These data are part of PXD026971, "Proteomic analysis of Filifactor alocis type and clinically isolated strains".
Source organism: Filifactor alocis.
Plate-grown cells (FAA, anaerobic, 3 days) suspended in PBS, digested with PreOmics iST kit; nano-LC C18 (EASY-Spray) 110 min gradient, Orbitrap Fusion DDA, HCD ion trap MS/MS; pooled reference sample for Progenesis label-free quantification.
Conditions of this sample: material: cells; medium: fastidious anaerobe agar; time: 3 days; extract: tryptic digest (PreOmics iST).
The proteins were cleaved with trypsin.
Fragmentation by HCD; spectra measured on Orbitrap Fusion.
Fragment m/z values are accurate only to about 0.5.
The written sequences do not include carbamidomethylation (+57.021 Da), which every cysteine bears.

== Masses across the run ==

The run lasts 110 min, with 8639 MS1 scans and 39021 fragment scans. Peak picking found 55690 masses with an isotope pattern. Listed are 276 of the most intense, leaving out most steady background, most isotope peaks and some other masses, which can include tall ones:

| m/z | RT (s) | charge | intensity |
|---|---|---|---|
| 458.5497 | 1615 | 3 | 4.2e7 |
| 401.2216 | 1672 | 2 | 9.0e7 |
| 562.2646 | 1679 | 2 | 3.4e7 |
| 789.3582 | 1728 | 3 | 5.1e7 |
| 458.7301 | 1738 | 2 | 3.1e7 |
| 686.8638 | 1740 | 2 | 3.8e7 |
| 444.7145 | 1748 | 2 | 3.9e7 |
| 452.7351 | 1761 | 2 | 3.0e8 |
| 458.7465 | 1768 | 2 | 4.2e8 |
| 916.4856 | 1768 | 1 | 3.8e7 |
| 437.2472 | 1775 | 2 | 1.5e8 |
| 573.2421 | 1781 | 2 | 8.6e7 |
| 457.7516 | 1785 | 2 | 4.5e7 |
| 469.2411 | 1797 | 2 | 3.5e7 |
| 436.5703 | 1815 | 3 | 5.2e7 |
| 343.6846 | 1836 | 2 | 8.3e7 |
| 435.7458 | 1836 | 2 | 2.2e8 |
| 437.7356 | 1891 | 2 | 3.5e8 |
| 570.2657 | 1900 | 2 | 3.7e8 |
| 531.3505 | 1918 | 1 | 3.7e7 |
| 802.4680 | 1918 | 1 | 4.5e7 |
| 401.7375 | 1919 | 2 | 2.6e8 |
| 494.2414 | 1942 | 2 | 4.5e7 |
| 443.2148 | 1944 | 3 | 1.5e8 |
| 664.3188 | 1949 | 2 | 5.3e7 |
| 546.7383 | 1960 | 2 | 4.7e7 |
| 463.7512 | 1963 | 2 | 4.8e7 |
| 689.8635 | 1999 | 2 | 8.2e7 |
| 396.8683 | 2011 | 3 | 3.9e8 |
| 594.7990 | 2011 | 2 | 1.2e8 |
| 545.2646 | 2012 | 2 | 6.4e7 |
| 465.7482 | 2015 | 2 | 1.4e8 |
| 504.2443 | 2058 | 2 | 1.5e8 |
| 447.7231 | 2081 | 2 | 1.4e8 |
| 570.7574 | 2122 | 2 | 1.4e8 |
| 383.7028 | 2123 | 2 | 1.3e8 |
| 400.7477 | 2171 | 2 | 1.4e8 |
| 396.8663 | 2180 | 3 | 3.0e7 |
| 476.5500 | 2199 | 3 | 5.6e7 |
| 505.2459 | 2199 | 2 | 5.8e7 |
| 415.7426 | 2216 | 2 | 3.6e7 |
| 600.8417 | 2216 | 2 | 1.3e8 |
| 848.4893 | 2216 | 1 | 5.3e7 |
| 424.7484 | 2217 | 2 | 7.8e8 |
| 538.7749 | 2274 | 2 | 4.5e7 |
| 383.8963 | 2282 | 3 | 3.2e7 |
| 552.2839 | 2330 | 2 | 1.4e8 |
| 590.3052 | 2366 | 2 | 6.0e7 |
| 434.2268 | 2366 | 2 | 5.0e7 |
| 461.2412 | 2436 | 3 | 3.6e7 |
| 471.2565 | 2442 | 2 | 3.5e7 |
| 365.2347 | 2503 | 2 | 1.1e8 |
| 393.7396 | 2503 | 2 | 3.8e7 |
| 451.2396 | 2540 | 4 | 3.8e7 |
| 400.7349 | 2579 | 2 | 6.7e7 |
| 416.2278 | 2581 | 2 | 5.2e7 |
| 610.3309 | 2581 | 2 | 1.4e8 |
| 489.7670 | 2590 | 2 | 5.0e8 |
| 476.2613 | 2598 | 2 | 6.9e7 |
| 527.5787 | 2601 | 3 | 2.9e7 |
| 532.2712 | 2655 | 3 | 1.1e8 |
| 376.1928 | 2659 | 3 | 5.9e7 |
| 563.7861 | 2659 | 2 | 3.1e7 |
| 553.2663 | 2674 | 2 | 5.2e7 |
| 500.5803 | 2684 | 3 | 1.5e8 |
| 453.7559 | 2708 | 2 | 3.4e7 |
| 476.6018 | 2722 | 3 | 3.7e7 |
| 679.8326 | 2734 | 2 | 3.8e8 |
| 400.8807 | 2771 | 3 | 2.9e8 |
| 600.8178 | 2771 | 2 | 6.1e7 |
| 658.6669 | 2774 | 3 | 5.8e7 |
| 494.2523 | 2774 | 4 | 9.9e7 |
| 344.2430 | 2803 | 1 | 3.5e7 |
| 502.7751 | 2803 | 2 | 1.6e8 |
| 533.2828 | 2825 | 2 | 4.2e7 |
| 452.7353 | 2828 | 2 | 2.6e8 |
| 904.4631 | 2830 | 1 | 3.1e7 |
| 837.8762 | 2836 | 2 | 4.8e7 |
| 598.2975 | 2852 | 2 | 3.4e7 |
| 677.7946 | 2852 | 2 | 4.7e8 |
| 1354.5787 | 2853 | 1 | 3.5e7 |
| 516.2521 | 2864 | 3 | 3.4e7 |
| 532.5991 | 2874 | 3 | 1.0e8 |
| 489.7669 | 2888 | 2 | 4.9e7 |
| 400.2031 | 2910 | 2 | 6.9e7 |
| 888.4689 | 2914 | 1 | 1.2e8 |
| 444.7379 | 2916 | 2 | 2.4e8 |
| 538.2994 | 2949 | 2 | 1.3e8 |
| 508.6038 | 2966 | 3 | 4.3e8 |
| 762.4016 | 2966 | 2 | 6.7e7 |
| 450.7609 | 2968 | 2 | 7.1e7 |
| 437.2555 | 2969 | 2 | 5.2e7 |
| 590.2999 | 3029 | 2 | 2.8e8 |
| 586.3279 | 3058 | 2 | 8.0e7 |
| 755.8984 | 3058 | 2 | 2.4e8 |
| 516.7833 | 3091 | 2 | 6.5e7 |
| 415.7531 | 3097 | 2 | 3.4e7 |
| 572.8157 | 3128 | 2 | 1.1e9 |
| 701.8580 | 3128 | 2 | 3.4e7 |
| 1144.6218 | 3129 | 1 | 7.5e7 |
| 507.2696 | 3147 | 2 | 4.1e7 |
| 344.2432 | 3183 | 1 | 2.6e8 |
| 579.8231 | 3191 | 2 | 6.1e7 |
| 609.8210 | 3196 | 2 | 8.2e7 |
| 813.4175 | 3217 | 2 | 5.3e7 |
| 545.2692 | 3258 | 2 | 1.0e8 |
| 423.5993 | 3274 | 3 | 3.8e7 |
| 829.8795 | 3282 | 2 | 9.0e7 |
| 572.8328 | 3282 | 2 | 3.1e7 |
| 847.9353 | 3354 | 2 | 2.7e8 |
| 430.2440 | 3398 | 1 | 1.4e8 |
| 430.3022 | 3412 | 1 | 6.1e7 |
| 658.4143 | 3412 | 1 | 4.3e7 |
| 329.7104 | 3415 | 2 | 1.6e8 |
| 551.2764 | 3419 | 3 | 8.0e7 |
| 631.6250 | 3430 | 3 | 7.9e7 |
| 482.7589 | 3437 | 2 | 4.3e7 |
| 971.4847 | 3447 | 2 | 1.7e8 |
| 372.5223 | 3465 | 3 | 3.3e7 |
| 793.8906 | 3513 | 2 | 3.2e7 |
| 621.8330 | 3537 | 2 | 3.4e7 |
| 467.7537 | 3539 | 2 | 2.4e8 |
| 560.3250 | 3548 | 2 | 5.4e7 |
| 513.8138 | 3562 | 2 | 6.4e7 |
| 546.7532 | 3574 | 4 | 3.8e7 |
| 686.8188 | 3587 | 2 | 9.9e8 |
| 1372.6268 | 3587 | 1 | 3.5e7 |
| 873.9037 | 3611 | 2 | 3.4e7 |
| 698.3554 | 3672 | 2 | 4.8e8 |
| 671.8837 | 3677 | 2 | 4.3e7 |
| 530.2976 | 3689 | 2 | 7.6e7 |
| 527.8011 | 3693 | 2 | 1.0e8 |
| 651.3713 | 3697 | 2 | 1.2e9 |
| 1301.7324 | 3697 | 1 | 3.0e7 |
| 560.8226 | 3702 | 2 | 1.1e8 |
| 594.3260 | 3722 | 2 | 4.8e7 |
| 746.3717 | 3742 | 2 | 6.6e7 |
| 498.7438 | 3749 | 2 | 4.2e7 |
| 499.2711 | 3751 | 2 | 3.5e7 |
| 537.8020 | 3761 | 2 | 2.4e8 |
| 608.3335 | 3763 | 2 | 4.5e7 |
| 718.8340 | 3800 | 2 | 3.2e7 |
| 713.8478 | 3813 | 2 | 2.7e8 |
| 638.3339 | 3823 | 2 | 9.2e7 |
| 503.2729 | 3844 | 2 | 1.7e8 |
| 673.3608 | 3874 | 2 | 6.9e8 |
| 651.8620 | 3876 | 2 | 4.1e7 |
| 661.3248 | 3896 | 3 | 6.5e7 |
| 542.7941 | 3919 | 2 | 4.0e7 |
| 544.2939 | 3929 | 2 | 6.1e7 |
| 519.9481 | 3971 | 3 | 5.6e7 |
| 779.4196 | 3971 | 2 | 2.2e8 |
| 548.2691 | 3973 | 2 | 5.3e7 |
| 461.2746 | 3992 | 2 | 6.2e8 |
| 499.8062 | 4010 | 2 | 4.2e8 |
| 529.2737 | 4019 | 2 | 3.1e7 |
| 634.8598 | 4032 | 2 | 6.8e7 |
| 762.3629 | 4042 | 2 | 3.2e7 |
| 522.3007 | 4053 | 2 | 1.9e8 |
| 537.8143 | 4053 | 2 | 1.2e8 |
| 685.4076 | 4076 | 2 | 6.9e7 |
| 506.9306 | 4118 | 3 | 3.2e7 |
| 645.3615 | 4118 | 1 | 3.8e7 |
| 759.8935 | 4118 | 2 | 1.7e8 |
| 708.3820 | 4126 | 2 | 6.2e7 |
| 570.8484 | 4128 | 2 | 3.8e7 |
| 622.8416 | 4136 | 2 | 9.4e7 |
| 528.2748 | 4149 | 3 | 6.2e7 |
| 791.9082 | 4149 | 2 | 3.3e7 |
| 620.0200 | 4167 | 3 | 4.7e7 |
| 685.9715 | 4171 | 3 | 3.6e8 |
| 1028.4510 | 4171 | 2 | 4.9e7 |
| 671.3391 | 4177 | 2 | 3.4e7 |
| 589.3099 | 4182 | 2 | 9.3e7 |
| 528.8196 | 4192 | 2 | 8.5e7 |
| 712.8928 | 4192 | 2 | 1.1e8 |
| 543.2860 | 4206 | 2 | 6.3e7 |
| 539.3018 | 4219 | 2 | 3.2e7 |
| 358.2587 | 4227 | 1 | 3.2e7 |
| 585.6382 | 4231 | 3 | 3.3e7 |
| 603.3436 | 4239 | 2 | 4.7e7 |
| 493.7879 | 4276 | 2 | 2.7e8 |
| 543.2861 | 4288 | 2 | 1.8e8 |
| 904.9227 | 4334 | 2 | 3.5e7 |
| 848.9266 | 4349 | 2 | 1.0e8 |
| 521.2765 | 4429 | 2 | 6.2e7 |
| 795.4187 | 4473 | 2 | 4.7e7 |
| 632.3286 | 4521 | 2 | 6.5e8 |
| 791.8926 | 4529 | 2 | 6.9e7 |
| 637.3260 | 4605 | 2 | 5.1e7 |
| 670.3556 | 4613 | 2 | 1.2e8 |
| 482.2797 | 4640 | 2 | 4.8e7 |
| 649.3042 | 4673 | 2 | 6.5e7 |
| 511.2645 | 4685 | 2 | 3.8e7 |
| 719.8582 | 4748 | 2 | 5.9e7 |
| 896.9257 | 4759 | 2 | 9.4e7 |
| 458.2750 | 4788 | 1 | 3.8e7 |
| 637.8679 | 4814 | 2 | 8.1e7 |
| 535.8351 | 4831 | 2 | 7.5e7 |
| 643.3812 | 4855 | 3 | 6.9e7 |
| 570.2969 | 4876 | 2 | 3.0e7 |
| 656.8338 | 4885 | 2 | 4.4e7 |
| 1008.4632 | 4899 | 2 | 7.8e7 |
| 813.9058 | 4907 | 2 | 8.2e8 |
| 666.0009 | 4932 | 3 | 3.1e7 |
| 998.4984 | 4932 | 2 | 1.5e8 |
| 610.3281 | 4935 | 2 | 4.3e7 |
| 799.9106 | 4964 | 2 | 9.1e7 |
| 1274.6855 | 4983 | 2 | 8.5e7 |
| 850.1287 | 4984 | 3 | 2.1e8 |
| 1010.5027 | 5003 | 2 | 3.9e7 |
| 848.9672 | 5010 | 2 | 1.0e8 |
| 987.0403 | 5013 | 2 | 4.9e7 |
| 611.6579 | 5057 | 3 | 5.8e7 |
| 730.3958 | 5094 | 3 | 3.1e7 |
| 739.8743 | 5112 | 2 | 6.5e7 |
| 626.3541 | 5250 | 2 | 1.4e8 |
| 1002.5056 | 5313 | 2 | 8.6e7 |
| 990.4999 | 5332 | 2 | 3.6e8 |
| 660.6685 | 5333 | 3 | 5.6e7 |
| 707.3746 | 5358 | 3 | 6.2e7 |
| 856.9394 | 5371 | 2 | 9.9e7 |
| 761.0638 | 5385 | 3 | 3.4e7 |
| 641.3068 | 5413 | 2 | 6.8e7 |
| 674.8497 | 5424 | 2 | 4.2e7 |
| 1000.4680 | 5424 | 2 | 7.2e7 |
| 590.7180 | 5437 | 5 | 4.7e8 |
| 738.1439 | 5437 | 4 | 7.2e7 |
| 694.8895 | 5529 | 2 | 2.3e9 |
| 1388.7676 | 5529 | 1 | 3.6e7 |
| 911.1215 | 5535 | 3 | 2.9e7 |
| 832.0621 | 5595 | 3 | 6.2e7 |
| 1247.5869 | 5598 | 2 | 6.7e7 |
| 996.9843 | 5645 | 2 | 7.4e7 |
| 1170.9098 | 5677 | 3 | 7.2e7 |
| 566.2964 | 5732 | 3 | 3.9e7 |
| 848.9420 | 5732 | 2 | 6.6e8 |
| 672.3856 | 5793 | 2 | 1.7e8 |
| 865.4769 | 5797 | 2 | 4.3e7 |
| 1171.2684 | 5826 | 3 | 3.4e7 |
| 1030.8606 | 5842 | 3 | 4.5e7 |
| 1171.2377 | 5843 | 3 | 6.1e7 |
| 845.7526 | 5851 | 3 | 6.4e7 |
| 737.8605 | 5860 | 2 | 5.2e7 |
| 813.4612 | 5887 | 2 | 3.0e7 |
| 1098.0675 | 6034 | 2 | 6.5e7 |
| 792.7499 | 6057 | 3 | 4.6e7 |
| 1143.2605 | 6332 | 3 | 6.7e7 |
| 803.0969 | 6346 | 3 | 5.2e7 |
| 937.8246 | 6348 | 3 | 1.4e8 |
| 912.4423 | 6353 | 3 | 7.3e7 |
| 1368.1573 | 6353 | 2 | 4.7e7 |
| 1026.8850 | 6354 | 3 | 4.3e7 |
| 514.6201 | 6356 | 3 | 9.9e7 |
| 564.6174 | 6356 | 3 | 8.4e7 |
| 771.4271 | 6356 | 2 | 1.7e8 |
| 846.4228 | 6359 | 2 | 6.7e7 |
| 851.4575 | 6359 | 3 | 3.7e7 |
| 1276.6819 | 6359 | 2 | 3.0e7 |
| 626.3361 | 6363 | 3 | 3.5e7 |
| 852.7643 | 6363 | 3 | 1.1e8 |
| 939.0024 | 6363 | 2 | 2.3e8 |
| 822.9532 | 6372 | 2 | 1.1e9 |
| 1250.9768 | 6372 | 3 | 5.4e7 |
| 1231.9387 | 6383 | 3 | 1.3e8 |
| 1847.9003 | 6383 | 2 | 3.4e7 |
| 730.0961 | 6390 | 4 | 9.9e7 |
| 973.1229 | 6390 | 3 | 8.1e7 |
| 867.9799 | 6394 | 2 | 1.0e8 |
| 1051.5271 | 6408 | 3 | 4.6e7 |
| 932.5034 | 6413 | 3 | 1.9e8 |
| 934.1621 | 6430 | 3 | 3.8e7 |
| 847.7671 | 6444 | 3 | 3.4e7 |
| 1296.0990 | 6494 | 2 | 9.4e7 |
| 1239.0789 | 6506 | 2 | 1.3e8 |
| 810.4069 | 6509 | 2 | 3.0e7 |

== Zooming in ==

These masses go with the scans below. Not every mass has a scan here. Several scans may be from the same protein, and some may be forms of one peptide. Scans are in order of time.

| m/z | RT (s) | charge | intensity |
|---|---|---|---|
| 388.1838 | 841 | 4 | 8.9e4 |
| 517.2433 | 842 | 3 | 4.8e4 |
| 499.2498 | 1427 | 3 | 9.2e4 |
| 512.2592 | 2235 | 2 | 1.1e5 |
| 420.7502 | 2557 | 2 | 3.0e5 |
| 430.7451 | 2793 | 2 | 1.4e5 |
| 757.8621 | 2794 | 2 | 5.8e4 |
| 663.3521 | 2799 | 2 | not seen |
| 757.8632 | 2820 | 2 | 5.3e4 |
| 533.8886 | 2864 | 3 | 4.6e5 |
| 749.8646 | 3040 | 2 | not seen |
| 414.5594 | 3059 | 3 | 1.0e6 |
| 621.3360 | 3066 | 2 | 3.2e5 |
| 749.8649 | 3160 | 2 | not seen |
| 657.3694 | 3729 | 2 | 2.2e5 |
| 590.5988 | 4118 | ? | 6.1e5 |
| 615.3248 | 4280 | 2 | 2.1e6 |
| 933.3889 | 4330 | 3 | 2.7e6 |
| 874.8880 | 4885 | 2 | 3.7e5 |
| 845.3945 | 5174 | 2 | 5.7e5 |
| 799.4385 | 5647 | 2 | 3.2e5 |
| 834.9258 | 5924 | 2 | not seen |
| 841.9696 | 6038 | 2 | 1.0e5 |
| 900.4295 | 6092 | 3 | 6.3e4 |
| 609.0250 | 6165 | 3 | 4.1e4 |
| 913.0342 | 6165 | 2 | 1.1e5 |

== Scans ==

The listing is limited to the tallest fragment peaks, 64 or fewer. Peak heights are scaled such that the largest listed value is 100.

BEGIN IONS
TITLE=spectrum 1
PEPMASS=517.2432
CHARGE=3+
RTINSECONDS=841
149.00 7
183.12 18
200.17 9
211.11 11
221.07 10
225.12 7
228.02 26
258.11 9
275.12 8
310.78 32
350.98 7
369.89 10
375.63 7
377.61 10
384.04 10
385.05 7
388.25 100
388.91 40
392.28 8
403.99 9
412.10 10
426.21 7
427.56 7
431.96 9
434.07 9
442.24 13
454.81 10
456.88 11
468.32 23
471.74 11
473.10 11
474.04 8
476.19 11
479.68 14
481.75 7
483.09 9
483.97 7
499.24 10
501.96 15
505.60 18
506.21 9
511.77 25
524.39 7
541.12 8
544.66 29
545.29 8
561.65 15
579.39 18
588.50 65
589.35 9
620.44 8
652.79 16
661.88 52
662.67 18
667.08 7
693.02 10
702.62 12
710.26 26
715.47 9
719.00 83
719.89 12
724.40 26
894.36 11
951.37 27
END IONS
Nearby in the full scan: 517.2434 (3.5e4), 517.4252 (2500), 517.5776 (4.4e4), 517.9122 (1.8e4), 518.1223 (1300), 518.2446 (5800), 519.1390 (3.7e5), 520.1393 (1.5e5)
Assignment: LNFSHGSHEEHQK, 99%
Source protein: Pyruvate kinase (pyk, D6GS31)
Fragment annotation:
| m/z | ion |
|---|---|
| 275.12 | y2 |
| 412.10 | y3 |
| 541.12 | y4 |
| 894.36 | y7 |
| 951.37 | y8 |
| 476.19 | y8++ |
| 544.66 | y9++ |
| 588.50 | y10++ |
| 661.88 | y11++ |
| 719.00 | y12++ |
| 228.02 | b2 |
| 505.60 | b9++ |
| 702.62 | b12++ |
| 258.11 | y2-NH3 |
| 524.39 | y4-NH3 |
| 211.11 | b2-NH3 |
| 200.17 | a2 |

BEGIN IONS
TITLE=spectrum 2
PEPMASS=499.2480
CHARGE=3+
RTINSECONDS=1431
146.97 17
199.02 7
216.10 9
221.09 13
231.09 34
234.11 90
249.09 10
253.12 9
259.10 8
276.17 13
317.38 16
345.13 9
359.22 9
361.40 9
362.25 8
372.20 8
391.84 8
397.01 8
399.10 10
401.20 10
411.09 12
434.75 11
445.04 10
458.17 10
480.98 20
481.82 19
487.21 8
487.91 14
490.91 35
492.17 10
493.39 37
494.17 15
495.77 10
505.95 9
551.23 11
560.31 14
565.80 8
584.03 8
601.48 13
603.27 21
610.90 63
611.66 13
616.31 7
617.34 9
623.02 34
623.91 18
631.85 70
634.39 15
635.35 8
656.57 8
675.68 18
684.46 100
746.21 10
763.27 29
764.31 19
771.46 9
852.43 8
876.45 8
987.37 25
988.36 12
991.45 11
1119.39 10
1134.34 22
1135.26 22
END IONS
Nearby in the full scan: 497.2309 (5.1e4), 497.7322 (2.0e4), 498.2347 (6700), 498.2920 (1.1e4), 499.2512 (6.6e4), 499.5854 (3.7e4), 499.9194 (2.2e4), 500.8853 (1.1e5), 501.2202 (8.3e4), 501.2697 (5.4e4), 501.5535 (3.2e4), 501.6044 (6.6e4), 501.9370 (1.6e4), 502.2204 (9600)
Assignment: KFTENIEERDSK, 90%
Source protein: Uncharacterized protein (HMPREF0389_01684, E8RK83)
Fragment annotation:
| m/z | ion |
|---|---|
| 146.97 | y1 |
| 234.11 | y2 |
| 253.12 | y4++ |
| 634.39 | y5 |
| 763.27 | y6 |
| 876.45 | y7 |
| 495.77 | y8++ |
| 1119.39 | y9 |
| 560.31 | y9++ |
| 610.90 | y10++ |
| 684.46 | y11++ |
| 276.17 | b2 |
| 991.45 | b8 |
| 631.85 | b10++ |
| 216.10 | y2-H2O |
| 616.31 | y5-H2O |
| 259.10 | b2-NH3 |
| 359.22 | b3-H2O |
| 603.27 | b5-NH3 |
| 623.02 | b10-H2O++ |
| 493.39 | prec-H2O+++ |
| 635.35 | y5 iso1 |
| 764.31 | y6 iso1 |

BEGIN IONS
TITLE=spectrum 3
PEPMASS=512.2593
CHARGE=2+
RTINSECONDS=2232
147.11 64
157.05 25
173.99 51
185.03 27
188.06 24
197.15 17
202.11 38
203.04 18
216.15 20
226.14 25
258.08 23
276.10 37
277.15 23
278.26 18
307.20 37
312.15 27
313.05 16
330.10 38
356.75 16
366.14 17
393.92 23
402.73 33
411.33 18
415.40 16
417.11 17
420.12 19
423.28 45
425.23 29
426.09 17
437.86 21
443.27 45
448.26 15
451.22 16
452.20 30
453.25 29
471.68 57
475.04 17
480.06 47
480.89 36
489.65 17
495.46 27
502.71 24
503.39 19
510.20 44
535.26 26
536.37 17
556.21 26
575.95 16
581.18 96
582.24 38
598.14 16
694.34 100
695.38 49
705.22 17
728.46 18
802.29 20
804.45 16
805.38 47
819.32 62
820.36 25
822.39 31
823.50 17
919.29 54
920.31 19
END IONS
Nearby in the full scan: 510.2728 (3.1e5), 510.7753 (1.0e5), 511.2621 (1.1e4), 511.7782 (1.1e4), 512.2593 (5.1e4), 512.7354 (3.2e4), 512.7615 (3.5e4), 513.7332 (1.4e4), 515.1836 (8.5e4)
Assignment: NSQIASFEK, 99%
Source protein: Chromosome partition protein Smc (smc, D6GTV4)
Fragment annotation:
| m/z | ion |
|---|---|
| 147.11 | y1 |
| 276.10 | y2 |
| 423.28 | y3 |
| 510.20 | y4 |
| 581.18 | y5 |
| 694.34 | y6 |
| 822.39 | y7 |
| 202.11 | b2 |
| 330.10 | b3 |
| 443.27 | b4 |
| 258.08 | y2-H2O |
| 185.03 | b2-NH3 |
| 312.15 | b3-H2O |
| 425.23 | b4-H2O |
| 173.99 | a2 |
| 503.39 | prec-H2O++ |
| 582.24 | y5 iso1 |
| 695.38 | y6 iso1 |
| 823.50 | y7 iso1 |

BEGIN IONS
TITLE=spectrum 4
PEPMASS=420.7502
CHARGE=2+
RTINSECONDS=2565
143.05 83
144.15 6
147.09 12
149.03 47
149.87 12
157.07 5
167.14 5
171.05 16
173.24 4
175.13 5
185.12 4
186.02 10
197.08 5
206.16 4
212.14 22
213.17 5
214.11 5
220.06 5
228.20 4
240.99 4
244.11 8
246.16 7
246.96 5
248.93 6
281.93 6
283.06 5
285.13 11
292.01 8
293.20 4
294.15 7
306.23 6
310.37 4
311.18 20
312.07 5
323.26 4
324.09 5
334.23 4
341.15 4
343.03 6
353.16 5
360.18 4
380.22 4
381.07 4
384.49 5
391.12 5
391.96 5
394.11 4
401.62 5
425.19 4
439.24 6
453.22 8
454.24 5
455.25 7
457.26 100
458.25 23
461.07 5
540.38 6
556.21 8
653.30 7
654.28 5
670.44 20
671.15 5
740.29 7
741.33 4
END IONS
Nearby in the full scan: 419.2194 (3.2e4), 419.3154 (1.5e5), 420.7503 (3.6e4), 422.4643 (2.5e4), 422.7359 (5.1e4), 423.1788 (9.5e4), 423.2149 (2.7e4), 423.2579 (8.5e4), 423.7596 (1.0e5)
Assignment: GINVPNVK, 99%
Source protein: Pyruvate kinase (pyk, D6GS31)
Fragment annotation:
| m/z | ion |
|---|---|
| 147.09 | y1 |
| 246.16 | y2 |
| 360.18 | y3 |
| 457.26 | y4 |
| 556.21 | y5 |
| 670.44 | y6 |
| 171.05 | b2 |
| 285.13 | b3 |
| 653.30 | y6-NH3 |
| 143.05 | a2 |
| 458.25 | y4 iso1 |

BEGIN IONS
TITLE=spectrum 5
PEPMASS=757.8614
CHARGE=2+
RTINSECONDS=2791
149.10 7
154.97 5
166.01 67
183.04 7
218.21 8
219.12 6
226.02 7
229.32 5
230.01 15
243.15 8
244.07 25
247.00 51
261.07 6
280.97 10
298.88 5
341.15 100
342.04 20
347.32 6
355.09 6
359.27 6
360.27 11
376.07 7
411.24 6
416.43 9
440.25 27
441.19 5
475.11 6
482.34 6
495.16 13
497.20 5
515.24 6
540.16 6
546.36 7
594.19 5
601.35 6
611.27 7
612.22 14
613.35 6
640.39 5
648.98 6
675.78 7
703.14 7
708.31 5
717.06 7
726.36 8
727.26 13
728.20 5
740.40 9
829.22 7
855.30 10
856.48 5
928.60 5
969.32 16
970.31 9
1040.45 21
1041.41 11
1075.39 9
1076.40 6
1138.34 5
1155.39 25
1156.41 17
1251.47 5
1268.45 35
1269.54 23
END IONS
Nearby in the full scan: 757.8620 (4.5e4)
Assignment: VM[Oxidation]LDANQDGDVPPK, 99%
Source protein: Uncharacterized protein (HMPREF0389_01684, E8RK83)
Fragment annotation:
| m/z | ion |
|---|---|
| 244.07 | y2 |
| 341.15 | y3 |
| 440.25 | y4 |
| 612.22 | y6 |
| 727.26 | y7 |
| 855.30 | y8 |
| 969.32 | y9 |
| 1040.45 | y10 |
| 1155.39 | y11 |
| 1268.45 | y12 |
| 708.31 | y13++ |
| 247.00 | b2 |
| 360.27 | b3 |
| 475.11 | b4 |
| 1075.39 | b10 |
| 226.02 | y2-H2O |
| 594.19 | y6-H2O |
| 1138.34 | y11-NH3 |
| 1251.47 | y12-NH3 |
| 230.01 | b2-NH3 |
| 441.19 | y4 iso1 |
| 613.35 | y6 iso1 |
| 728.20 | y7 iso1 |
| 856.48 | y8 iso1 |
| 970.31 | y9 iso1 |
| 1041.41 | y10 iso1 |
| 1076.40 | b10 iso1 |
| 1269.54 | y12 iso1 |

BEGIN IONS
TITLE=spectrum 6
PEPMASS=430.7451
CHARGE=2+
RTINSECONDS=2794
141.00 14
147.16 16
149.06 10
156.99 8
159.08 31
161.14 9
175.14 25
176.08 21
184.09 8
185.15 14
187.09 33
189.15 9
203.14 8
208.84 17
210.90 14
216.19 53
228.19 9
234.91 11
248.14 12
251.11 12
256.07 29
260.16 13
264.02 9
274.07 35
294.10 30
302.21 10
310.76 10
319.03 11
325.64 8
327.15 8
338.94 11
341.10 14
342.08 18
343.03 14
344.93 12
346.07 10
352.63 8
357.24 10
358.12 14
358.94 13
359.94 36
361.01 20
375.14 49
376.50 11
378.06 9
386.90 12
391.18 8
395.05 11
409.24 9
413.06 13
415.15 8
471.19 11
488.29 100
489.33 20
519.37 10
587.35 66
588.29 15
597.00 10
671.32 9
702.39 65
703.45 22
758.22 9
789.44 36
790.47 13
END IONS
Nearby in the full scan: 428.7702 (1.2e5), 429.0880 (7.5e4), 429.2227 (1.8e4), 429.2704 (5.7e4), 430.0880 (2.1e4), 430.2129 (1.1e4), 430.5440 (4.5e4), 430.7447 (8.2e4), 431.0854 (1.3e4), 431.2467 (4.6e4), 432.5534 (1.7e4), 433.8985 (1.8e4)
Assignment: ASDVLSIR, 99%
Source protein: Pyruvate kinase (pyk, D6GS31)
Fragment annotation:
| m/z | ion |
|---|---|
| 175.14 | y1 |
| 375.14 | y3 |
| 488.29 | y4 |
| 587.35 | y5 |
| 294.10 | y5++ |
| 702.39 | y6 |
| 789.44 | y7 |
| 159.08 | b2 |
| 274.07 | b3 |
| 357.24 | y3-H2O |
| 141.00 | b2-H2O |
| 256.07 | b3-H2O |
| 489.33 | y4 iso1 |
| 588.29 | y5 iso1 |
| 703.45 | y6 iso1 |
| 790.47 | y7 iso1 |

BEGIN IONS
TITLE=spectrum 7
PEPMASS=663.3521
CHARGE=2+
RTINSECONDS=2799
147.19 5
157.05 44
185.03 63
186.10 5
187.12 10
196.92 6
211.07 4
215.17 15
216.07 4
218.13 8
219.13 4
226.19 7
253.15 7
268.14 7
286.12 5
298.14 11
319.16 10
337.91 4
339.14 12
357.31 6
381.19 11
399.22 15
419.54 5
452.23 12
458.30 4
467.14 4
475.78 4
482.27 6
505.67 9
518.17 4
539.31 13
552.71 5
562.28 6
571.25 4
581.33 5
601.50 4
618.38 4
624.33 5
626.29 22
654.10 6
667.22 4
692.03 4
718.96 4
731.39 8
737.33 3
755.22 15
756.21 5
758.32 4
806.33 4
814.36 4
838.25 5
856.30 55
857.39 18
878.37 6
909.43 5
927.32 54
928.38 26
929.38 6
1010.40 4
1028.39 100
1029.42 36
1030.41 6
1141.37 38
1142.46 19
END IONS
Assignment: AIITATESGYTAK, 99%
Source protein: Pyruvate kinase (pyk, D6GS31)
Fragment annotation:
| m/z | ion |
|---|---|
| 218.13 | y2 |
| 319.16 | y3 |
| 482.27 | y4 |
| 539.31 | y5 |
| 626.29 | y6 |
| 755.22 | y7 |
| 856.30 | y8 |
| 927.32 | y9 |
| 1028.39 | y10 |
| 1141.37 | y11 |
| 185.03 | b2 |
| 298.14 | b3 |
| 399.22 | b4 |
| 571.25 | b6 |
| 737.33 | y7-H2O |
| 838.25 | y8-H2O |
| 909.43 | y9-H2O |
| 1010.40 | y10-H2O |
| 505.67 | y10-H2O++ |
| 381.19 | b4-H2O |
| 452.23 | b5-H2O |
| 157.05 | a2 |
| 756.21 | y7 iso1 |
| 857.39 | y8 iso1 |
| 928.38 | y9 iso1 |
| 1029.42 | y10 iso1 |
| 1142.46 | y11 iso1 |

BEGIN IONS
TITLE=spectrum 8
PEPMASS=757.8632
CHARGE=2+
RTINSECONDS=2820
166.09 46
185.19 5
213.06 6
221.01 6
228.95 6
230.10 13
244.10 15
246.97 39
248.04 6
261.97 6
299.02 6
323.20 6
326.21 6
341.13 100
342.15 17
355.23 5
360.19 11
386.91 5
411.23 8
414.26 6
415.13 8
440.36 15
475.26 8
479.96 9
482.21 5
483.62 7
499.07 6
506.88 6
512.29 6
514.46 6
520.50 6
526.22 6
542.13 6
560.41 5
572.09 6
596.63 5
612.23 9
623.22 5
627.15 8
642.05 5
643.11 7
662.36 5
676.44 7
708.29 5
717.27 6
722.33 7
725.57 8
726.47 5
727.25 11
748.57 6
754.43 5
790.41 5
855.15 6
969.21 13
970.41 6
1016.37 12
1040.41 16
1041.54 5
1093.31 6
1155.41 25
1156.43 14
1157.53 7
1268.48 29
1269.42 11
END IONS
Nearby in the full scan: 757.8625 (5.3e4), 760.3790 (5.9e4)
Same precursor as scan 5 and at about the same time. The peaks in common include scan 5's y4, y6, y7, y9, y10, y11, y12 and y13++.
Assignment: VM[Oxidation]LDANQDGDVPPK, 99%
Source protein: Uncharacterized protein (HMPREF0389_01684, E8RK83)
Fragment annotation:
| m/z | ion |
|---|---|
| 244.10 | y2 |
| 341.13 | y3 |
| 440.36 | y4 |
| 612.23 | y6 |
| 727.25 | y7 |
| 969.21 | y9 |
| 1040.41 | y10 |
| 1155.41 | y11 |
| 1268.48 | y12 |
| 708.29 | y13++ |
| 246.97 | b2 |
| 360.19 | b3 |
| 475.26 | b4 |
| 323.20 | y3-H2O |
| 228.95 | b2-H2O |
| 643.11 | b6-NH3 |
| 970.41 | y9 iso1 |
| 1041.54 | y10 iso1 |
| 1269.42 | y12 iso1 |

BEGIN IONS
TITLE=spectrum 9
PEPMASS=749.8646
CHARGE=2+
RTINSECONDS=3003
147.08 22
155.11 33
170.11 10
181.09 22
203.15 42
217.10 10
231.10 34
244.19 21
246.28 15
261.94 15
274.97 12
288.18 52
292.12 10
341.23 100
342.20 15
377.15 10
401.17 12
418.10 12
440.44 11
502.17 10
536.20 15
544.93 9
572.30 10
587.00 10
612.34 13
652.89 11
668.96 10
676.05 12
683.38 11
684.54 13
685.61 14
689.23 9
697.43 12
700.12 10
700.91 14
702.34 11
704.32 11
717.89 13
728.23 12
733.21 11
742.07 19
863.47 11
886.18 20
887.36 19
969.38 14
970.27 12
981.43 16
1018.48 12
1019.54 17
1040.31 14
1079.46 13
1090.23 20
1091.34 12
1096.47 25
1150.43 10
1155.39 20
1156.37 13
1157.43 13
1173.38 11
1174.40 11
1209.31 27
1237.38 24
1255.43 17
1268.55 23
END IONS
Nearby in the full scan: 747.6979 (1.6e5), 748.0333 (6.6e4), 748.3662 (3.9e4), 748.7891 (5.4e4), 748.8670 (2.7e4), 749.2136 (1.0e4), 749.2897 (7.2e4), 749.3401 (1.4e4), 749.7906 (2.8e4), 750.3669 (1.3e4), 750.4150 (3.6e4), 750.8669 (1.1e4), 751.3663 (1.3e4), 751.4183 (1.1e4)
Against scan 5, this peptide measures about 15.99 Da lighter. Shared peaks include that scan's y2, y3, y6, y9, y11 and y12. Shifted by that mass: scan 5's b2 to 231.10.
Assignment: VMLDANQDGDVPPK, 99%
Source protein: Uncharacterized protein (HMPREF0389_01684, E8RK83)
Fragment annotation:
| m/z | ion |
|---|---|
| 147.08 | y1 |
| 244.19 | y2 |
| 341.23 | y3 |
| 612.34 | y6 |
| 969.38 | y9 |
| 1155.39 | y11 |
| 1268.55 | y12 |
| 231.10 | b2 |
| 1255.43 | b12 |
| 203.15 | a2 |
| 502.17 | a5 |
| 1156.37 | y11 iso1 |

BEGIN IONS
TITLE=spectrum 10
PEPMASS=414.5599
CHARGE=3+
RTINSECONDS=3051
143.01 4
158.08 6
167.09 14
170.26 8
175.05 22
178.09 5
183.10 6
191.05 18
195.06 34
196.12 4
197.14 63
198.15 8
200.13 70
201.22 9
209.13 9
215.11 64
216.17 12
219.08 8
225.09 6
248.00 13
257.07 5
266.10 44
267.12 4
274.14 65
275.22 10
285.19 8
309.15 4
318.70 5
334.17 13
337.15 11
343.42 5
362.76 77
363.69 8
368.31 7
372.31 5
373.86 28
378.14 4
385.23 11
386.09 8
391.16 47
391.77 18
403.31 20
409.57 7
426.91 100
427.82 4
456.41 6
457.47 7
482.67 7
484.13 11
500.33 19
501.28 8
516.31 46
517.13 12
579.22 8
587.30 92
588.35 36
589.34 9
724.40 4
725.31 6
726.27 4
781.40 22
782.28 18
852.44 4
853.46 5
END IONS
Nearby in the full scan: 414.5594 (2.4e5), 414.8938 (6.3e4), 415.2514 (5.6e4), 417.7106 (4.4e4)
Assignment: EIFAGHAIEVR, 99%
Source protein: Uncharacterized protein (HMPREF0389_01684, E8RK83)
Fragment annotation:
| m/z | ion |
|---|---|
| 175.05 | y1 |
| 274.14 | y2 |
| 403.31 | y3 |
| 516.31 | y4 |
| 587.30 | y5 |
| 724.40 | y6 |
| 362.76 | y6++ |
| 781.40 | y7 |
| 391.16 | y7++ |
| 852.44 | y8 |
| 426.91 | y8++ |
| 500.33 | y9++ |
| 334.17 | y9+++ |
| 158.08 | y1-NH3 |
| 385.23 | y3-H2O |
| 225.09 | b2-H2O |
| 215.11 | a2 |
| 517.13 | y4 iso1 |
| 588.35 | y5 iso1 |

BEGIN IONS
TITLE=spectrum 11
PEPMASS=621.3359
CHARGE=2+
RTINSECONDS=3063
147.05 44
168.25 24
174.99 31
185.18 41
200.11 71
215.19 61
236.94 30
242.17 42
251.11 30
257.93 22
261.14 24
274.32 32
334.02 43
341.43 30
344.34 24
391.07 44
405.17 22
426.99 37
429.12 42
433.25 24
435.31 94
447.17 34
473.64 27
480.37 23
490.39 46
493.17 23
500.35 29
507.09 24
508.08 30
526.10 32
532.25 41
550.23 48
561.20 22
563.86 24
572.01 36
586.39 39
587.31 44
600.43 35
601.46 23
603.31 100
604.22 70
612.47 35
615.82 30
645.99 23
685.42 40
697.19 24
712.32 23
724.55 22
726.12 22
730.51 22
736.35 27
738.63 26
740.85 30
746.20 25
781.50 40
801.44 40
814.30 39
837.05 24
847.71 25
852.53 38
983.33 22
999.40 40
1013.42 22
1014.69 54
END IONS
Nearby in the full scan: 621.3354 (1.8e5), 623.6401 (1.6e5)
The same neutral mass as scan 10, at another charge and at about the same time. Recurring here: that scan's y1, y2, y5, y6, y7, y8 and y8++.
Assignment: EIFAGHAIEVR, 99%
Source protein: Uncharacterized protein (HMPREF0389_01684, E8RK83)
Fragment annotation:
| m/z | ion |
|---|---|
| 174.99 | y1 |
| 274.32 | y2 |
| 587.31 | y5 |
| 724.55 | y6 |
| 781.50 | y7 |
| 852.53 | y8 |
| 426.99 | y8++ |
| 999.40 | y9 |
| 215.19 | a2 |
| 433.25 | a4 |
| 500.35 | b5-H2O or y9++ |
| 612.47 | prec-H2O++ |

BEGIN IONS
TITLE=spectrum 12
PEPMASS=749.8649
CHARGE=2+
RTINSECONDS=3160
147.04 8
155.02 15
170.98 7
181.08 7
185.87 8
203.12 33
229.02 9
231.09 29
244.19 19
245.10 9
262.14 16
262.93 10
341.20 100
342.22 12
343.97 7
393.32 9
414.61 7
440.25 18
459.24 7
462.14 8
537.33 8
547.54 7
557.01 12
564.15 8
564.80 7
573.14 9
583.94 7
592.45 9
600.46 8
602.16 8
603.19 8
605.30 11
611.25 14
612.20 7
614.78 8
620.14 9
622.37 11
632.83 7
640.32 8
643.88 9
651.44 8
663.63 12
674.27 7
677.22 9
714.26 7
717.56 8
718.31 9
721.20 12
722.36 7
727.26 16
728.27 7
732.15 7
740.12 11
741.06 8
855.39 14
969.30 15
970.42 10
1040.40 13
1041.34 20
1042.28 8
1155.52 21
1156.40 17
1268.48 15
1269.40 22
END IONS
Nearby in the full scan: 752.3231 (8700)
Same precursor as scan 9, but 3 min later. Shared peaks include that scan's b2, y1, y2, y3, y9, y11 and y12.
Assignment: VMLDANQDGDVPPK, 99%
Source protein: Uncharacterized protein (HMPREF0389_01684, E8RK83)
Fragment annotation:
| m/z | ion |
|---|---|
| 147.04 | y1 |
| 244.19 | y2 |
| 341.20 | y3 |
| 440.25 | y4 |
| 727.26 | y7 |
| 855.39 | y8 |
| 969.30 | y9 |
| 1040.40 | y10 |
| 1155.52 | y11 |
| 1268.48 | y12 |
| 231.09 | b2 |
| 459.24 | b4 |
| 537.33 | y5-H2O |
| 1041.34 | b10-H2O |
| 203.12 | a2 |
| 728.27 | y7 iso1 |
| 970.42 | y9 iso1 |
| 1042.28 | b10-H2O iso1 |
| 1156.40 | y11 iso1 |

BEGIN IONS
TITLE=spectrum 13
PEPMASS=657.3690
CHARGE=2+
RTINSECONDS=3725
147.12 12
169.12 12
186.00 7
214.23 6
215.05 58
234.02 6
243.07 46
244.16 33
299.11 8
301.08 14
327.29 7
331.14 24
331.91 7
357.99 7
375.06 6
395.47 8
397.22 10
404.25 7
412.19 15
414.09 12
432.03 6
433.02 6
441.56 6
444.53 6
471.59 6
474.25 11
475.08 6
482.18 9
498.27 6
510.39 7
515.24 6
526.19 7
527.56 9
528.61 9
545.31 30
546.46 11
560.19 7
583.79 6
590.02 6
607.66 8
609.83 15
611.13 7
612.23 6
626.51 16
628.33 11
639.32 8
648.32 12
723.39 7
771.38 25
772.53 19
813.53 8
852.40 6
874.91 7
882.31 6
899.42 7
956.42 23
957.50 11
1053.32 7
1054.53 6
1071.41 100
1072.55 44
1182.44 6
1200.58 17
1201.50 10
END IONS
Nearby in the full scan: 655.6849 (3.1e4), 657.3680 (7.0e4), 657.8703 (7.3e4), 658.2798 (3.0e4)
Assignment: IEDGQIITISPK, 99%
Source protein: Pyruvate kinase (pyk, D6GS31)
Fragment annotation:
| m/z | ion |
|---|---|
| 147.12 | y1 |
| 331.14 | y3 |
| 545.31 | y5 |
| 771.38 | y7 |
| 899.42 | y8 |
| 956.42 | y9 |
| 1071.41 | y10 |
| 1200.58 | y11 |
| 243.07 | b2 |
| 357.99 | b3 |
| 1182.44 | y11-H2O |
| 397.22 | b4-H2O |
| 526.19 | b5-NH3 |
| 639.32 | b6-NH3 |
| 852.40 | b8-H2O |
| 215.05 | a2 |
| 515.24 | a5 |
| 628.33 | a6 |
| 648.32 | prec-H2O++ |
| 546.46 | y5 iso1 |
| 957.50 | y9 iso1 |
| 1072.55 | y10 iso1 |
| 1201.50 | y11 iso1 |

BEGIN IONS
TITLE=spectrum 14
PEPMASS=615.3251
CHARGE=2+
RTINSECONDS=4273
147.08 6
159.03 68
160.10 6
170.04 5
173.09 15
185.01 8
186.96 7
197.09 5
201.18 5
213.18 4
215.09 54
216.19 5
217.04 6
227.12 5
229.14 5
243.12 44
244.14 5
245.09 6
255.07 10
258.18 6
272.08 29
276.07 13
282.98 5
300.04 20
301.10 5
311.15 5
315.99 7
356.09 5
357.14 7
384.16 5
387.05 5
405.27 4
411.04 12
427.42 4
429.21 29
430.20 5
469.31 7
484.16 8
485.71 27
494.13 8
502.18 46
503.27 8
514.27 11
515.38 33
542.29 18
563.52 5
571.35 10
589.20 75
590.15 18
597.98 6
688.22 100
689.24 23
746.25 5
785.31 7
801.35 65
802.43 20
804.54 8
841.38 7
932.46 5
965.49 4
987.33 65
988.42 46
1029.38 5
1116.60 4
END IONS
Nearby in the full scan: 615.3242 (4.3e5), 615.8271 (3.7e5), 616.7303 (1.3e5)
Assignment: LEWLVSPEEK, 99%
Source protein: Uncharacterized protein (HMPREF0389_01684, E8RK83)
Fragment annotation:
| m/z | ion |
|---|---|
| 147.08 | y1 |
| 276.07 | y2 |
| 405.27 | y3 |
| 502.18 | y4 |
| 589.20 | y5 |
| 688.22 | y6 |
| 801.35 | y7 |
| 987.33 | y8 |
| 1116.60 | y9 |
| 243.12 | b2 |
| 429.21 | b3 |
| 542.29 | b4 |
| 258.18 | y2-H2O |
| 387.05 | y3-H2O |
| 484.16 | y4-H2O |
| 571.35 | y5-H2O |
| 411.04 | b3-H2O |
| 215.09 | a2 |
| 514.27 | a4 |
| 159.03 | imm W |
| 430.20 | b3 iso1 |
| 503.27 | y4 iso1 |
| 590.15 | y5 iso1 |
| 689.24 | y6 iso1 |
| 802.43 | y7 iso1 |
| 988.42 | y8 iso1 |

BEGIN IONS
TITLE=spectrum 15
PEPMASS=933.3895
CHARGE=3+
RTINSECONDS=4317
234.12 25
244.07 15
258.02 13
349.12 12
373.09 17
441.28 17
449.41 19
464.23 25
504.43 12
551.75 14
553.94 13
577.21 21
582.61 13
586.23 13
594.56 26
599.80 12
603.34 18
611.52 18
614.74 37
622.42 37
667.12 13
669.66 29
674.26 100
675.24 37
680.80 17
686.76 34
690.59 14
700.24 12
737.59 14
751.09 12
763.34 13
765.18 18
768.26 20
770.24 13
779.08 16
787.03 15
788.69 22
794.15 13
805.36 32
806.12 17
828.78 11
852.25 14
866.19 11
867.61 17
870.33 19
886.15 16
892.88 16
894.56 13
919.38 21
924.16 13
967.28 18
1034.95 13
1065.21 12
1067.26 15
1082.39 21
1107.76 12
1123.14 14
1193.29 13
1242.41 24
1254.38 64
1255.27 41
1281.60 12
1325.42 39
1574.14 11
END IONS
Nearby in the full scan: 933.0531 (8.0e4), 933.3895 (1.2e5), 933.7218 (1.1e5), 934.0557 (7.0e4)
Assignment: no confident match

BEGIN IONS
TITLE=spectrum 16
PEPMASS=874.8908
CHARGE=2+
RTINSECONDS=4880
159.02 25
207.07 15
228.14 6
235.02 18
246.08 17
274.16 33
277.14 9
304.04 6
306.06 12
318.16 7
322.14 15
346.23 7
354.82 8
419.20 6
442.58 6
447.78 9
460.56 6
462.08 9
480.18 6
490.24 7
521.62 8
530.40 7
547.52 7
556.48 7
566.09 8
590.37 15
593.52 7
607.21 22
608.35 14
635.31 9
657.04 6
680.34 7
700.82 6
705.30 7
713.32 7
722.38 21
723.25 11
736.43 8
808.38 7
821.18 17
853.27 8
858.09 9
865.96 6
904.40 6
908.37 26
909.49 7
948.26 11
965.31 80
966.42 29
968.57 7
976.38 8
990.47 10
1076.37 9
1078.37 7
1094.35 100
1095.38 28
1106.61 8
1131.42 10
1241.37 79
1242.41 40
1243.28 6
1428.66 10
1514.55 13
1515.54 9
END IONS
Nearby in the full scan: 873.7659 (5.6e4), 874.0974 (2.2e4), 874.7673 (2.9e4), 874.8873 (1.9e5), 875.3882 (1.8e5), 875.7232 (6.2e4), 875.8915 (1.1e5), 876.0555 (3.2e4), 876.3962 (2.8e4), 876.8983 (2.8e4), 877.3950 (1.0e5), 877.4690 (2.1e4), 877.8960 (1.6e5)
Assignment: AYSWFEGSVDFNGNR, 99%
Source protein: Uncharacterized protein (HMPREF0389_01684, E8RK83)
Fragment annotation:
| m/z | ion |
|---|---|
| 346.23 | y3 |
| 607.21 | y5 |
| 722.38 | y6 |
| 821.18 | y7 |
| 908.37 | y8 |
| 965.31 | y9 |
| 1094.35 | y10 |
| 547.52 | y10++ |
| 1241.37 | y11 |
| 1514.55 | y13 |
| 235.02 | b2 |
| 322.14 | b3 |
| 948.26 | y9-NH3 |
| 1076.37 | y10-H2O |
| 304.04 | b3-H2O |
| 490.24 | b4-H2O |
| 207.07 | a2 |
| 480.18 | a4 |
| 865.96 | prec-H2O++ |
| 159.02 | imm W |
| 723.25 | y6 iso1 |
| 909.49 | y8 iso1 |
| 966.42 | y9 iso1 |
| 1095.38 | y10 iso1 |
| 1242.41 | y11 iso1 |
| 1515.54 | y13 iso1 |

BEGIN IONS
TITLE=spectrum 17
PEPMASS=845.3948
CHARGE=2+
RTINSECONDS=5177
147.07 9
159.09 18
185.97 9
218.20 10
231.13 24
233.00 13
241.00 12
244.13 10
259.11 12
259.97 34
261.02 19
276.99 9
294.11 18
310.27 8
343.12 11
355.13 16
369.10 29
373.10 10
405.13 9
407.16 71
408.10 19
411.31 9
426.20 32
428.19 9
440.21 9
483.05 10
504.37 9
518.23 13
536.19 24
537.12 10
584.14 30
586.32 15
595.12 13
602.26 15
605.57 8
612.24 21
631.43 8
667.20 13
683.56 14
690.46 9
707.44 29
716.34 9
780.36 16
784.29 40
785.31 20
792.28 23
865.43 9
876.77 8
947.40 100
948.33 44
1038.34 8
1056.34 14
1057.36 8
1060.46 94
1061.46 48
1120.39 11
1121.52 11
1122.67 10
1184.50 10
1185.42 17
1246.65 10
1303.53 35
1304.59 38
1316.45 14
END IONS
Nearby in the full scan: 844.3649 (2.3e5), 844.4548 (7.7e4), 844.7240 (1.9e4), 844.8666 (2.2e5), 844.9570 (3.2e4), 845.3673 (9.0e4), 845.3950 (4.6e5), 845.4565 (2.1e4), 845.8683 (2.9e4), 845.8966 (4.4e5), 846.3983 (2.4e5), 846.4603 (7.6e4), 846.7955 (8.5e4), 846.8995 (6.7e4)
Assignment: EEQGWIYTFEPYK, 99%
Source protein: Uncharacterized protein (HMPREF0389_01684, E8RK83)
Fragment annotation:
| m/z | ion |
|---|---|
| 147.07 | y1 |
| 310.27 | y2 |
| 407.16 | y3 |
| 536.19 | y4 |
| 784.29 | y6 |
| 947.40 | y7 |
| 1060.46 | y8 |
| 1246.65 | y9 |
| 1303.53 | y10 |
| 716.34 | y11++ |
| 259.11 | b2 |
| 518.23 | y4-H2O |
| 241.00 | b2-H2O |
| 369.10 | b3-H2O |
| 426.20 | b4-H2O |
| 612.24 | b5-H2O |
| 231.13 | a2 |
| 602.26 | a5 |
| 159.09 | imm W |
| 408.10 | y3 iso1 |
| 537.12 | y4 iso1 |
| 785.31 | y6 iso1 |
| 948.33 | y7 iso1 |
| 1061.46 | y8 iso1 |

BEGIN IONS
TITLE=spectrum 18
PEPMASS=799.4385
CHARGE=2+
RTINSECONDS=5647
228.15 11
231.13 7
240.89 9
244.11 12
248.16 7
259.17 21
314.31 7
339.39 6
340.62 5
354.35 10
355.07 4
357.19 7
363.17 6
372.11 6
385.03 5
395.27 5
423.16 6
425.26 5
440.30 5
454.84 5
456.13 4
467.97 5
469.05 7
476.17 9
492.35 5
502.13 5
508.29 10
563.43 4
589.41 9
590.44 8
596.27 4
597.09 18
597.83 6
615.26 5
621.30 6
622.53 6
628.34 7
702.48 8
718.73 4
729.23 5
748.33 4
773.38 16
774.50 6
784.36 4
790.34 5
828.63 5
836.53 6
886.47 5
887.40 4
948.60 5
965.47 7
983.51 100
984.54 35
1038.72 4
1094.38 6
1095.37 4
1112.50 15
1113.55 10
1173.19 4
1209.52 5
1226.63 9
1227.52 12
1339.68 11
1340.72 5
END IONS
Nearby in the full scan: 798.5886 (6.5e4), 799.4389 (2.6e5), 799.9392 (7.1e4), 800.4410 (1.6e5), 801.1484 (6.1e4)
Assignment: EELNEPIAILLDTK, 99%
Source protein: Pyruvate kinase (pyk, D6GS31)
Fragment annotation:
| m/z | ion |
|---|---|
| 248.16 | y2 |
| 363.17 | y3 |
| 476.17 | y4 |
| 589.41 | y5 |
| 702.48 | y6 |
| 773.38 | y7 |
| 886.47 | y8 |
| 983.51 | y9 |
| 492.35 | y9++ |
| 1112.50 | y10 |
| 1226.63 | y11 |
| 1339.68 | y12 |
| 259.17 | b2 |
| 372.11 | b3 |
| 615.26 | b5 |
| 965.47 | y9-H2O |
| 1209.52 | y11-NH3 |
| 240.89 | b2-H2O |
| 469.05 | b4-NH3 |
| 597.09 | b5-H2O |
| 790.34 | prec-H2O++ |
| 774.50 | y7 iso1 |
| 984.54 | y9 iso1 |
| 1113.55 | y10 iso1 |
| 1340.72 | y12 iso1 |

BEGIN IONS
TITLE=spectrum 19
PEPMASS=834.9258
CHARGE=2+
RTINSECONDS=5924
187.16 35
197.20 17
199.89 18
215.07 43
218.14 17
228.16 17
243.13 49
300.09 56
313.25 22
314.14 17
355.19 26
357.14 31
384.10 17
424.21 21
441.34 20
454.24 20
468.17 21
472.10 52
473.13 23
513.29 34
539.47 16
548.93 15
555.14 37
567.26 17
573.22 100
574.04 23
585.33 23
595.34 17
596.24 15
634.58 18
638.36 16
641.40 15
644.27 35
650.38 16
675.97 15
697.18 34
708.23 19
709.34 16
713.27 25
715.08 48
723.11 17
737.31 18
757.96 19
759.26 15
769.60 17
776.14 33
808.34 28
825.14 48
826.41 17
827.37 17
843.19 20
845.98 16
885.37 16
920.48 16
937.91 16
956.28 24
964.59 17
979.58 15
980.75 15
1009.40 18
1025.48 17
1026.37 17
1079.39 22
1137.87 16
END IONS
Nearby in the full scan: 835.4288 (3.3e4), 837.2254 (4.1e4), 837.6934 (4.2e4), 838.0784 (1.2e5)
Assignment: none found

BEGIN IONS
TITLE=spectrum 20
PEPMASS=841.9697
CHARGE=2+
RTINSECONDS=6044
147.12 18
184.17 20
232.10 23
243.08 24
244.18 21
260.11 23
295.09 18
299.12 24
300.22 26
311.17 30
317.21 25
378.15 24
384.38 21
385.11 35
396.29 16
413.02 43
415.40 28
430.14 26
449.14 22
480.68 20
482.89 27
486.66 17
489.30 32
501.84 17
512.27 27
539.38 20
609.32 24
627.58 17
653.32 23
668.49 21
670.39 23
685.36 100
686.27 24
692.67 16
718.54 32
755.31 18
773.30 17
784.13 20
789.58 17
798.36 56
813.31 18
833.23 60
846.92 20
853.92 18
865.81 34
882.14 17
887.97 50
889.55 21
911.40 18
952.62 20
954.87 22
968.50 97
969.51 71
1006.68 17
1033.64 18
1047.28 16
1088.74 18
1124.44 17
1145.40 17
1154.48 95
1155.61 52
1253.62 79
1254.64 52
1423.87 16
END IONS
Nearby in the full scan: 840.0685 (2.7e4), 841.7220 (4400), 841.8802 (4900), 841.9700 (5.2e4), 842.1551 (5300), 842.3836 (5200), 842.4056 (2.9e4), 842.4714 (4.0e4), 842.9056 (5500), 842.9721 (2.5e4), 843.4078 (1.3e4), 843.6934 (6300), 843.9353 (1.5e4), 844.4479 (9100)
Assignment: QMGIVWGILPVNIDK, 99%
Source protein: Pyruvate kinase (pyk, D6GS31)
Fragment annotation:
| m/z | ion |
|---|---|
| 147.12 | y1 |
| 489.30 | y4 |
| 685.36 | y6 |
| 798.36 | y7 |
| 911.40 | y8 |
| 968.50 | y9 |
| 1154.48 | y10 |
| 1253.62 | y11 |
| 627.58 | y11++ |
| 1423.87 | y13 |
| 260.11 | b2 |
| 430.14 | b4 |
| 243.08 | b2-NH3 |
| 299.12 | b3-H2O |
| 413.02 | b4-NH3 |
| 512.27 | b5-NH3 |
| 755.31 | b7-NH3 |
| 232.10 | a2 |
| 833.23 | prec-H2O++ |
| 686.27 | y6 iso1 |
| 969.51 | y9 iso1 |
| 1155.61 | y10 iso1 |
| 1254.64 | y11 iso1 |

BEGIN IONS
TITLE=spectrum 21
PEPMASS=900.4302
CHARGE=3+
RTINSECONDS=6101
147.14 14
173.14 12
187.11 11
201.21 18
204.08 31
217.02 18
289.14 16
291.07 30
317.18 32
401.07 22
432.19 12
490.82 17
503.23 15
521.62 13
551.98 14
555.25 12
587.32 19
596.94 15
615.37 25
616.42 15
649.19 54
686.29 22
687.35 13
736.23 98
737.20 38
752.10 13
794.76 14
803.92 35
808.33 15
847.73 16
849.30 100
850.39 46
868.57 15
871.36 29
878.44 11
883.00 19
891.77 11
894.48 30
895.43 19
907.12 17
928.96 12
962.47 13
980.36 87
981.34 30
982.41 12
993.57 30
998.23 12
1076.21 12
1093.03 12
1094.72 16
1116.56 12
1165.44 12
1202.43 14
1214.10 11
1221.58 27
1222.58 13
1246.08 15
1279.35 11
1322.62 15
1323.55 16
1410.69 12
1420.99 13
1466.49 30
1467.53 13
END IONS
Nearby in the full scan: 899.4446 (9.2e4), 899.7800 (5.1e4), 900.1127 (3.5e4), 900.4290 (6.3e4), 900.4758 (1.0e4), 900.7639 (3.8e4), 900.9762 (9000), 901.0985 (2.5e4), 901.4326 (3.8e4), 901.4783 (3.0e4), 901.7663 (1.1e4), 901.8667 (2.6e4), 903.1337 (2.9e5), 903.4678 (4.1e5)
Assignment: AEVTDVANAIYDGTDAIMLSGETASGK, 99%
Source protein: Pyruvate kinase (pyk, D6GS31)
Fragment annotation:
| m/z | ion |
|---|---|
| 147.14 | y1 |
| 204.08 | y2 |
| 291.07 | y3 |
| 649.19 | y7 |
| 736.23 | y8 |
| 849.30 | y9 |
| 980.36 | y10 |
| 490.82 | y10++ |
| 1093.03 | y22++ |
| 401.07 | b4 |
| 686.29 | b7 |
| 871.36 | b9 |
| 803.92 | b16++ |
| 962.47 | y10-H2O |
| 794.76 | b16-H2O++ |
| 894.48 | prec-H2O+++ |
| 737.20 | y8 iso1 |
| 850.39 | y9 iso1 |
| 981.34 | y10 iso1 |

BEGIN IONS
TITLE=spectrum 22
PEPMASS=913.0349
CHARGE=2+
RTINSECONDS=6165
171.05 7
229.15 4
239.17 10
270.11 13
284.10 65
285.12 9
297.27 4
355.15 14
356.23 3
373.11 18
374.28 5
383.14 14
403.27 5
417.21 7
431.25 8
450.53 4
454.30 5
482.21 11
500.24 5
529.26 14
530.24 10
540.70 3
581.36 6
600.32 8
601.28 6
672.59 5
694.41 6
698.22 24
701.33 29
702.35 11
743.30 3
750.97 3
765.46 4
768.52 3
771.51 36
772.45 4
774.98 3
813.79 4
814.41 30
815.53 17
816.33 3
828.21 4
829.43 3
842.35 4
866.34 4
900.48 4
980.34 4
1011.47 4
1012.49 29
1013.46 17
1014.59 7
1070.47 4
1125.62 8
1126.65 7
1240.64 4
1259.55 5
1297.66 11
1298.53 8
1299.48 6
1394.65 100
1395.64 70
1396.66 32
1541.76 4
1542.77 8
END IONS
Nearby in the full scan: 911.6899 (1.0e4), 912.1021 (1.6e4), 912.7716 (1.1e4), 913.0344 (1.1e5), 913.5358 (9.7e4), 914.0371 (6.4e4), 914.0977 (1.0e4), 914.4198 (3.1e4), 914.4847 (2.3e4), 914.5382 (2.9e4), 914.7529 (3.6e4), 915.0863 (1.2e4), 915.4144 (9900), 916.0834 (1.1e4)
Assignment: GLIFPGDIVVITAGVPTR, 99%
Source protein: Pyruvate kinase (pyk, D6GS31)
Fragment annotation:
| m/z | ion |
|---|---|
| 373.11 | y3 |
| 529.26 | y5 |
| 600.32 | y6 |
| 701.33 | y7 |
| 814.41 | y8 |
| 1012.49 | y10 |
| 1125.62 | y11 |
| 1240.64 | y12 |
| 1297.66 | y13 |
| 1394.65 | y14 |
| 698.22 | y14++ |
| 1541.76 | y15 |
| 771.51 | y15++ |
| 171.05 | b2 |
| 284.10 | b3 |
| 431.25 | b4 |
| 1011.47 | b10 |
| 355.15 | y3-H2O |
| 454.30 | y4-H2O |
| 403.27 | a4 |
| 500.24 | a5 |
| 356.23 | y3-H2O iso1 |
| 374.28 | y3 iso1 |
| 702.35 | y7 iso1 |
| 815.53 | y8 iso1 |
| 1013.46 | y10 iso1 |
| 1126.65 | y11 iso1 |
| 1298.53 | y13 iso1 |
| 1395.64 | y14 iso1 |

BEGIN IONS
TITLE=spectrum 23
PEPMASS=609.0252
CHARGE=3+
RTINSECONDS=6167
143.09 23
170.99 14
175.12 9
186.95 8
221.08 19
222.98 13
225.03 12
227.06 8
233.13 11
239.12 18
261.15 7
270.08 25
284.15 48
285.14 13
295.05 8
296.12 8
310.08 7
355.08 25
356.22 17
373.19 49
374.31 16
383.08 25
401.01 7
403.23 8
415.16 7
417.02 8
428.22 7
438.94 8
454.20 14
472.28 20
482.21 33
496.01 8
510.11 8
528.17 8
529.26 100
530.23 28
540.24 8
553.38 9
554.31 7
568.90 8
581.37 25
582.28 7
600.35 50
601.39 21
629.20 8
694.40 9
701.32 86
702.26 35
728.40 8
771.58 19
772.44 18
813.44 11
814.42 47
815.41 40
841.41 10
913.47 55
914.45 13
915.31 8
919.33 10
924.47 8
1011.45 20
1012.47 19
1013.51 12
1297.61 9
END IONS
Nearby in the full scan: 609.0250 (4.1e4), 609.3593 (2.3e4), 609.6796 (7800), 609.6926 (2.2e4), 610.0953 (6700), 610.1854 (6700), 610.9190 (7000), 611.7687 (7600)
Same neutral mass as scan 22, at another charge and at about the same time. Shared peaks include that scan's b10, y3, y5, y6, y7, y8, y13 and y15++.
Assignment: GLIFPGDIVVITAGVPTR, 99%
Source protein: Pyruvate kinase (pyk, D6GS31)
Fragment annotation:
| m/z | ion |
|---|---|
| 175.12 | y1 |
| 373.19 | y3 |
| 472.28 | y4 |
| 529.26 | y5 |
| 600.35 | y6 |
| 701.32 | y7 |
| 814.42 | y8 |
| 913.47 | y9 |
| 1297.61 | y13 |
| 771.58 | y15++ |
| 170.99 | b2 |
| 284.15 | b3 |
| 528.17 | b5 |
| 813.44 | b8 |
| 1011.45 | b10 |
| 355.08 | y3-H2O |
| 454.20 | y4-H2O |
| 143.09 | a2 |
| 403.23 | a4 |
| 374.31 | y3 iso1 |
| 530.23 | y5 iso1 |
| 601.39 | y6 iso1 |
| 702.26 | y7 iso1 |
| 914.45 | y9 iso1 |

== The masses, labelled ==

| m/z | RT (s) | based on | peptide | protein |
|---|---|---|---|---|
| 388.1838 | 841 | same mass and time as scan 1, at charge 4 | LNFSHGSHEEHQK | pyk |
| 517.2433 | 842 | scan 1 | LNFSHGSHEEHQK | pyk |
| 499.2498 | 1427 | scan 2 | KFTENIEERDSK | Uncharacterized protein (E8RK83) |
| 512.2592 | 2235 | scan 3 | NSQIASFEK | smc |
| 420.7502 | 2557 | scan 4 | GINVPNVK | pyk |
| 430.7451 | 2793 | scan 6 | ASDVLSIR | pyk |
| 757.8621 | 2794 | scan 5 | VM[Oxidation]LDANQDGDVPPK | Uncharacterized protein (E8RK83) |
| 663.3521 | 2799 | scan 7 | AIITATESGYTAK | pyk |
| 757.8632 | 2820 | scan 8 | VM[Oxidation]LDANQDGDVPPK | Uncharacterized protein (E8RK83) |
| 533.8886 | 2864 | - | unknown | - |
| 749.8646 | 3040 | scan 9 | VMLDANQDGDVPPK | Uncharacterized protein (E8RK83) |
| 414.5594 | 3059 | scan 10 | EIFAGHAIEVR | Uncharacterized protein (E8RK83) |
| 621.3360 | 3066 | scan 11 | EIFAGHAIEVR | Uncharacterized protein (E8RK83) |
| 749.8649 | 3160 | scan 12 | VMLDANQDGDVPPK | Uncharacterized protein (E8RK83) |
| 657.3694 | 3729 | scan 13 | IEDGQIITISPK | pyk |
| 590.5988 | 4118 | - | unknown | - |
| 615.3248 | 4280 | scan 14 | LEWLVSPEEK | Uncharacterized protein (E8RK83) |
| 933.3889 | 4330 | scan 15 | unknown | - |
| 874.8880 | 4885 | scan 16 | AYSWFEGSVDFNGNR | Uncharacterized protein (E8RK83) |
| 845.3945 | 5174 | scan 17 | EEQGWIYTFEPYK | Uncharacterized protein (E8RK83) |
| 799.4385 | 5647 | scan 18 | EELNEPIAILLDTK | pyk |
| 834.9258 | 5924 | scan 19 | unknown | - |
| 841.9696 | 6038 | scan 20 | QMGIVWGILPVNIDK | pyk |
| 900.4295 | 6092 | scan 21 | AEVTDVANAIYDGTDAIMLSGETASGK | pyk |
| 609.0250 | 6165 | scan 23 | GLIFPGDIVVITAGVPTR | pyk |
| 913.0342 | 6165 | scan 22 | GLIFPGDIVVITAGVPTR | pyk |

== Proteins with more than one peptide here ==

- Scans 1, 4, 6, 7, 13, 18, 20, 21, 22 and 23: 9 peptides of Pyruvate kinase (pyk, D6GS31). These scans cover residues 36-48, 58-71, 158-165, 198-205, 294-320, 376-388, 411-425, 445-462 and 559-570 of its 582 residues.
- Scans 2, 5, 8, 9, 10, 11, 12, 14, 16 and 17: 6 peptides of Uncharacterized protein (HMPREF0389_01684, E8RK83). These scans cover residues 70-92, 158-172, 175-188, 195-206 and 262-272 of its 286 residues.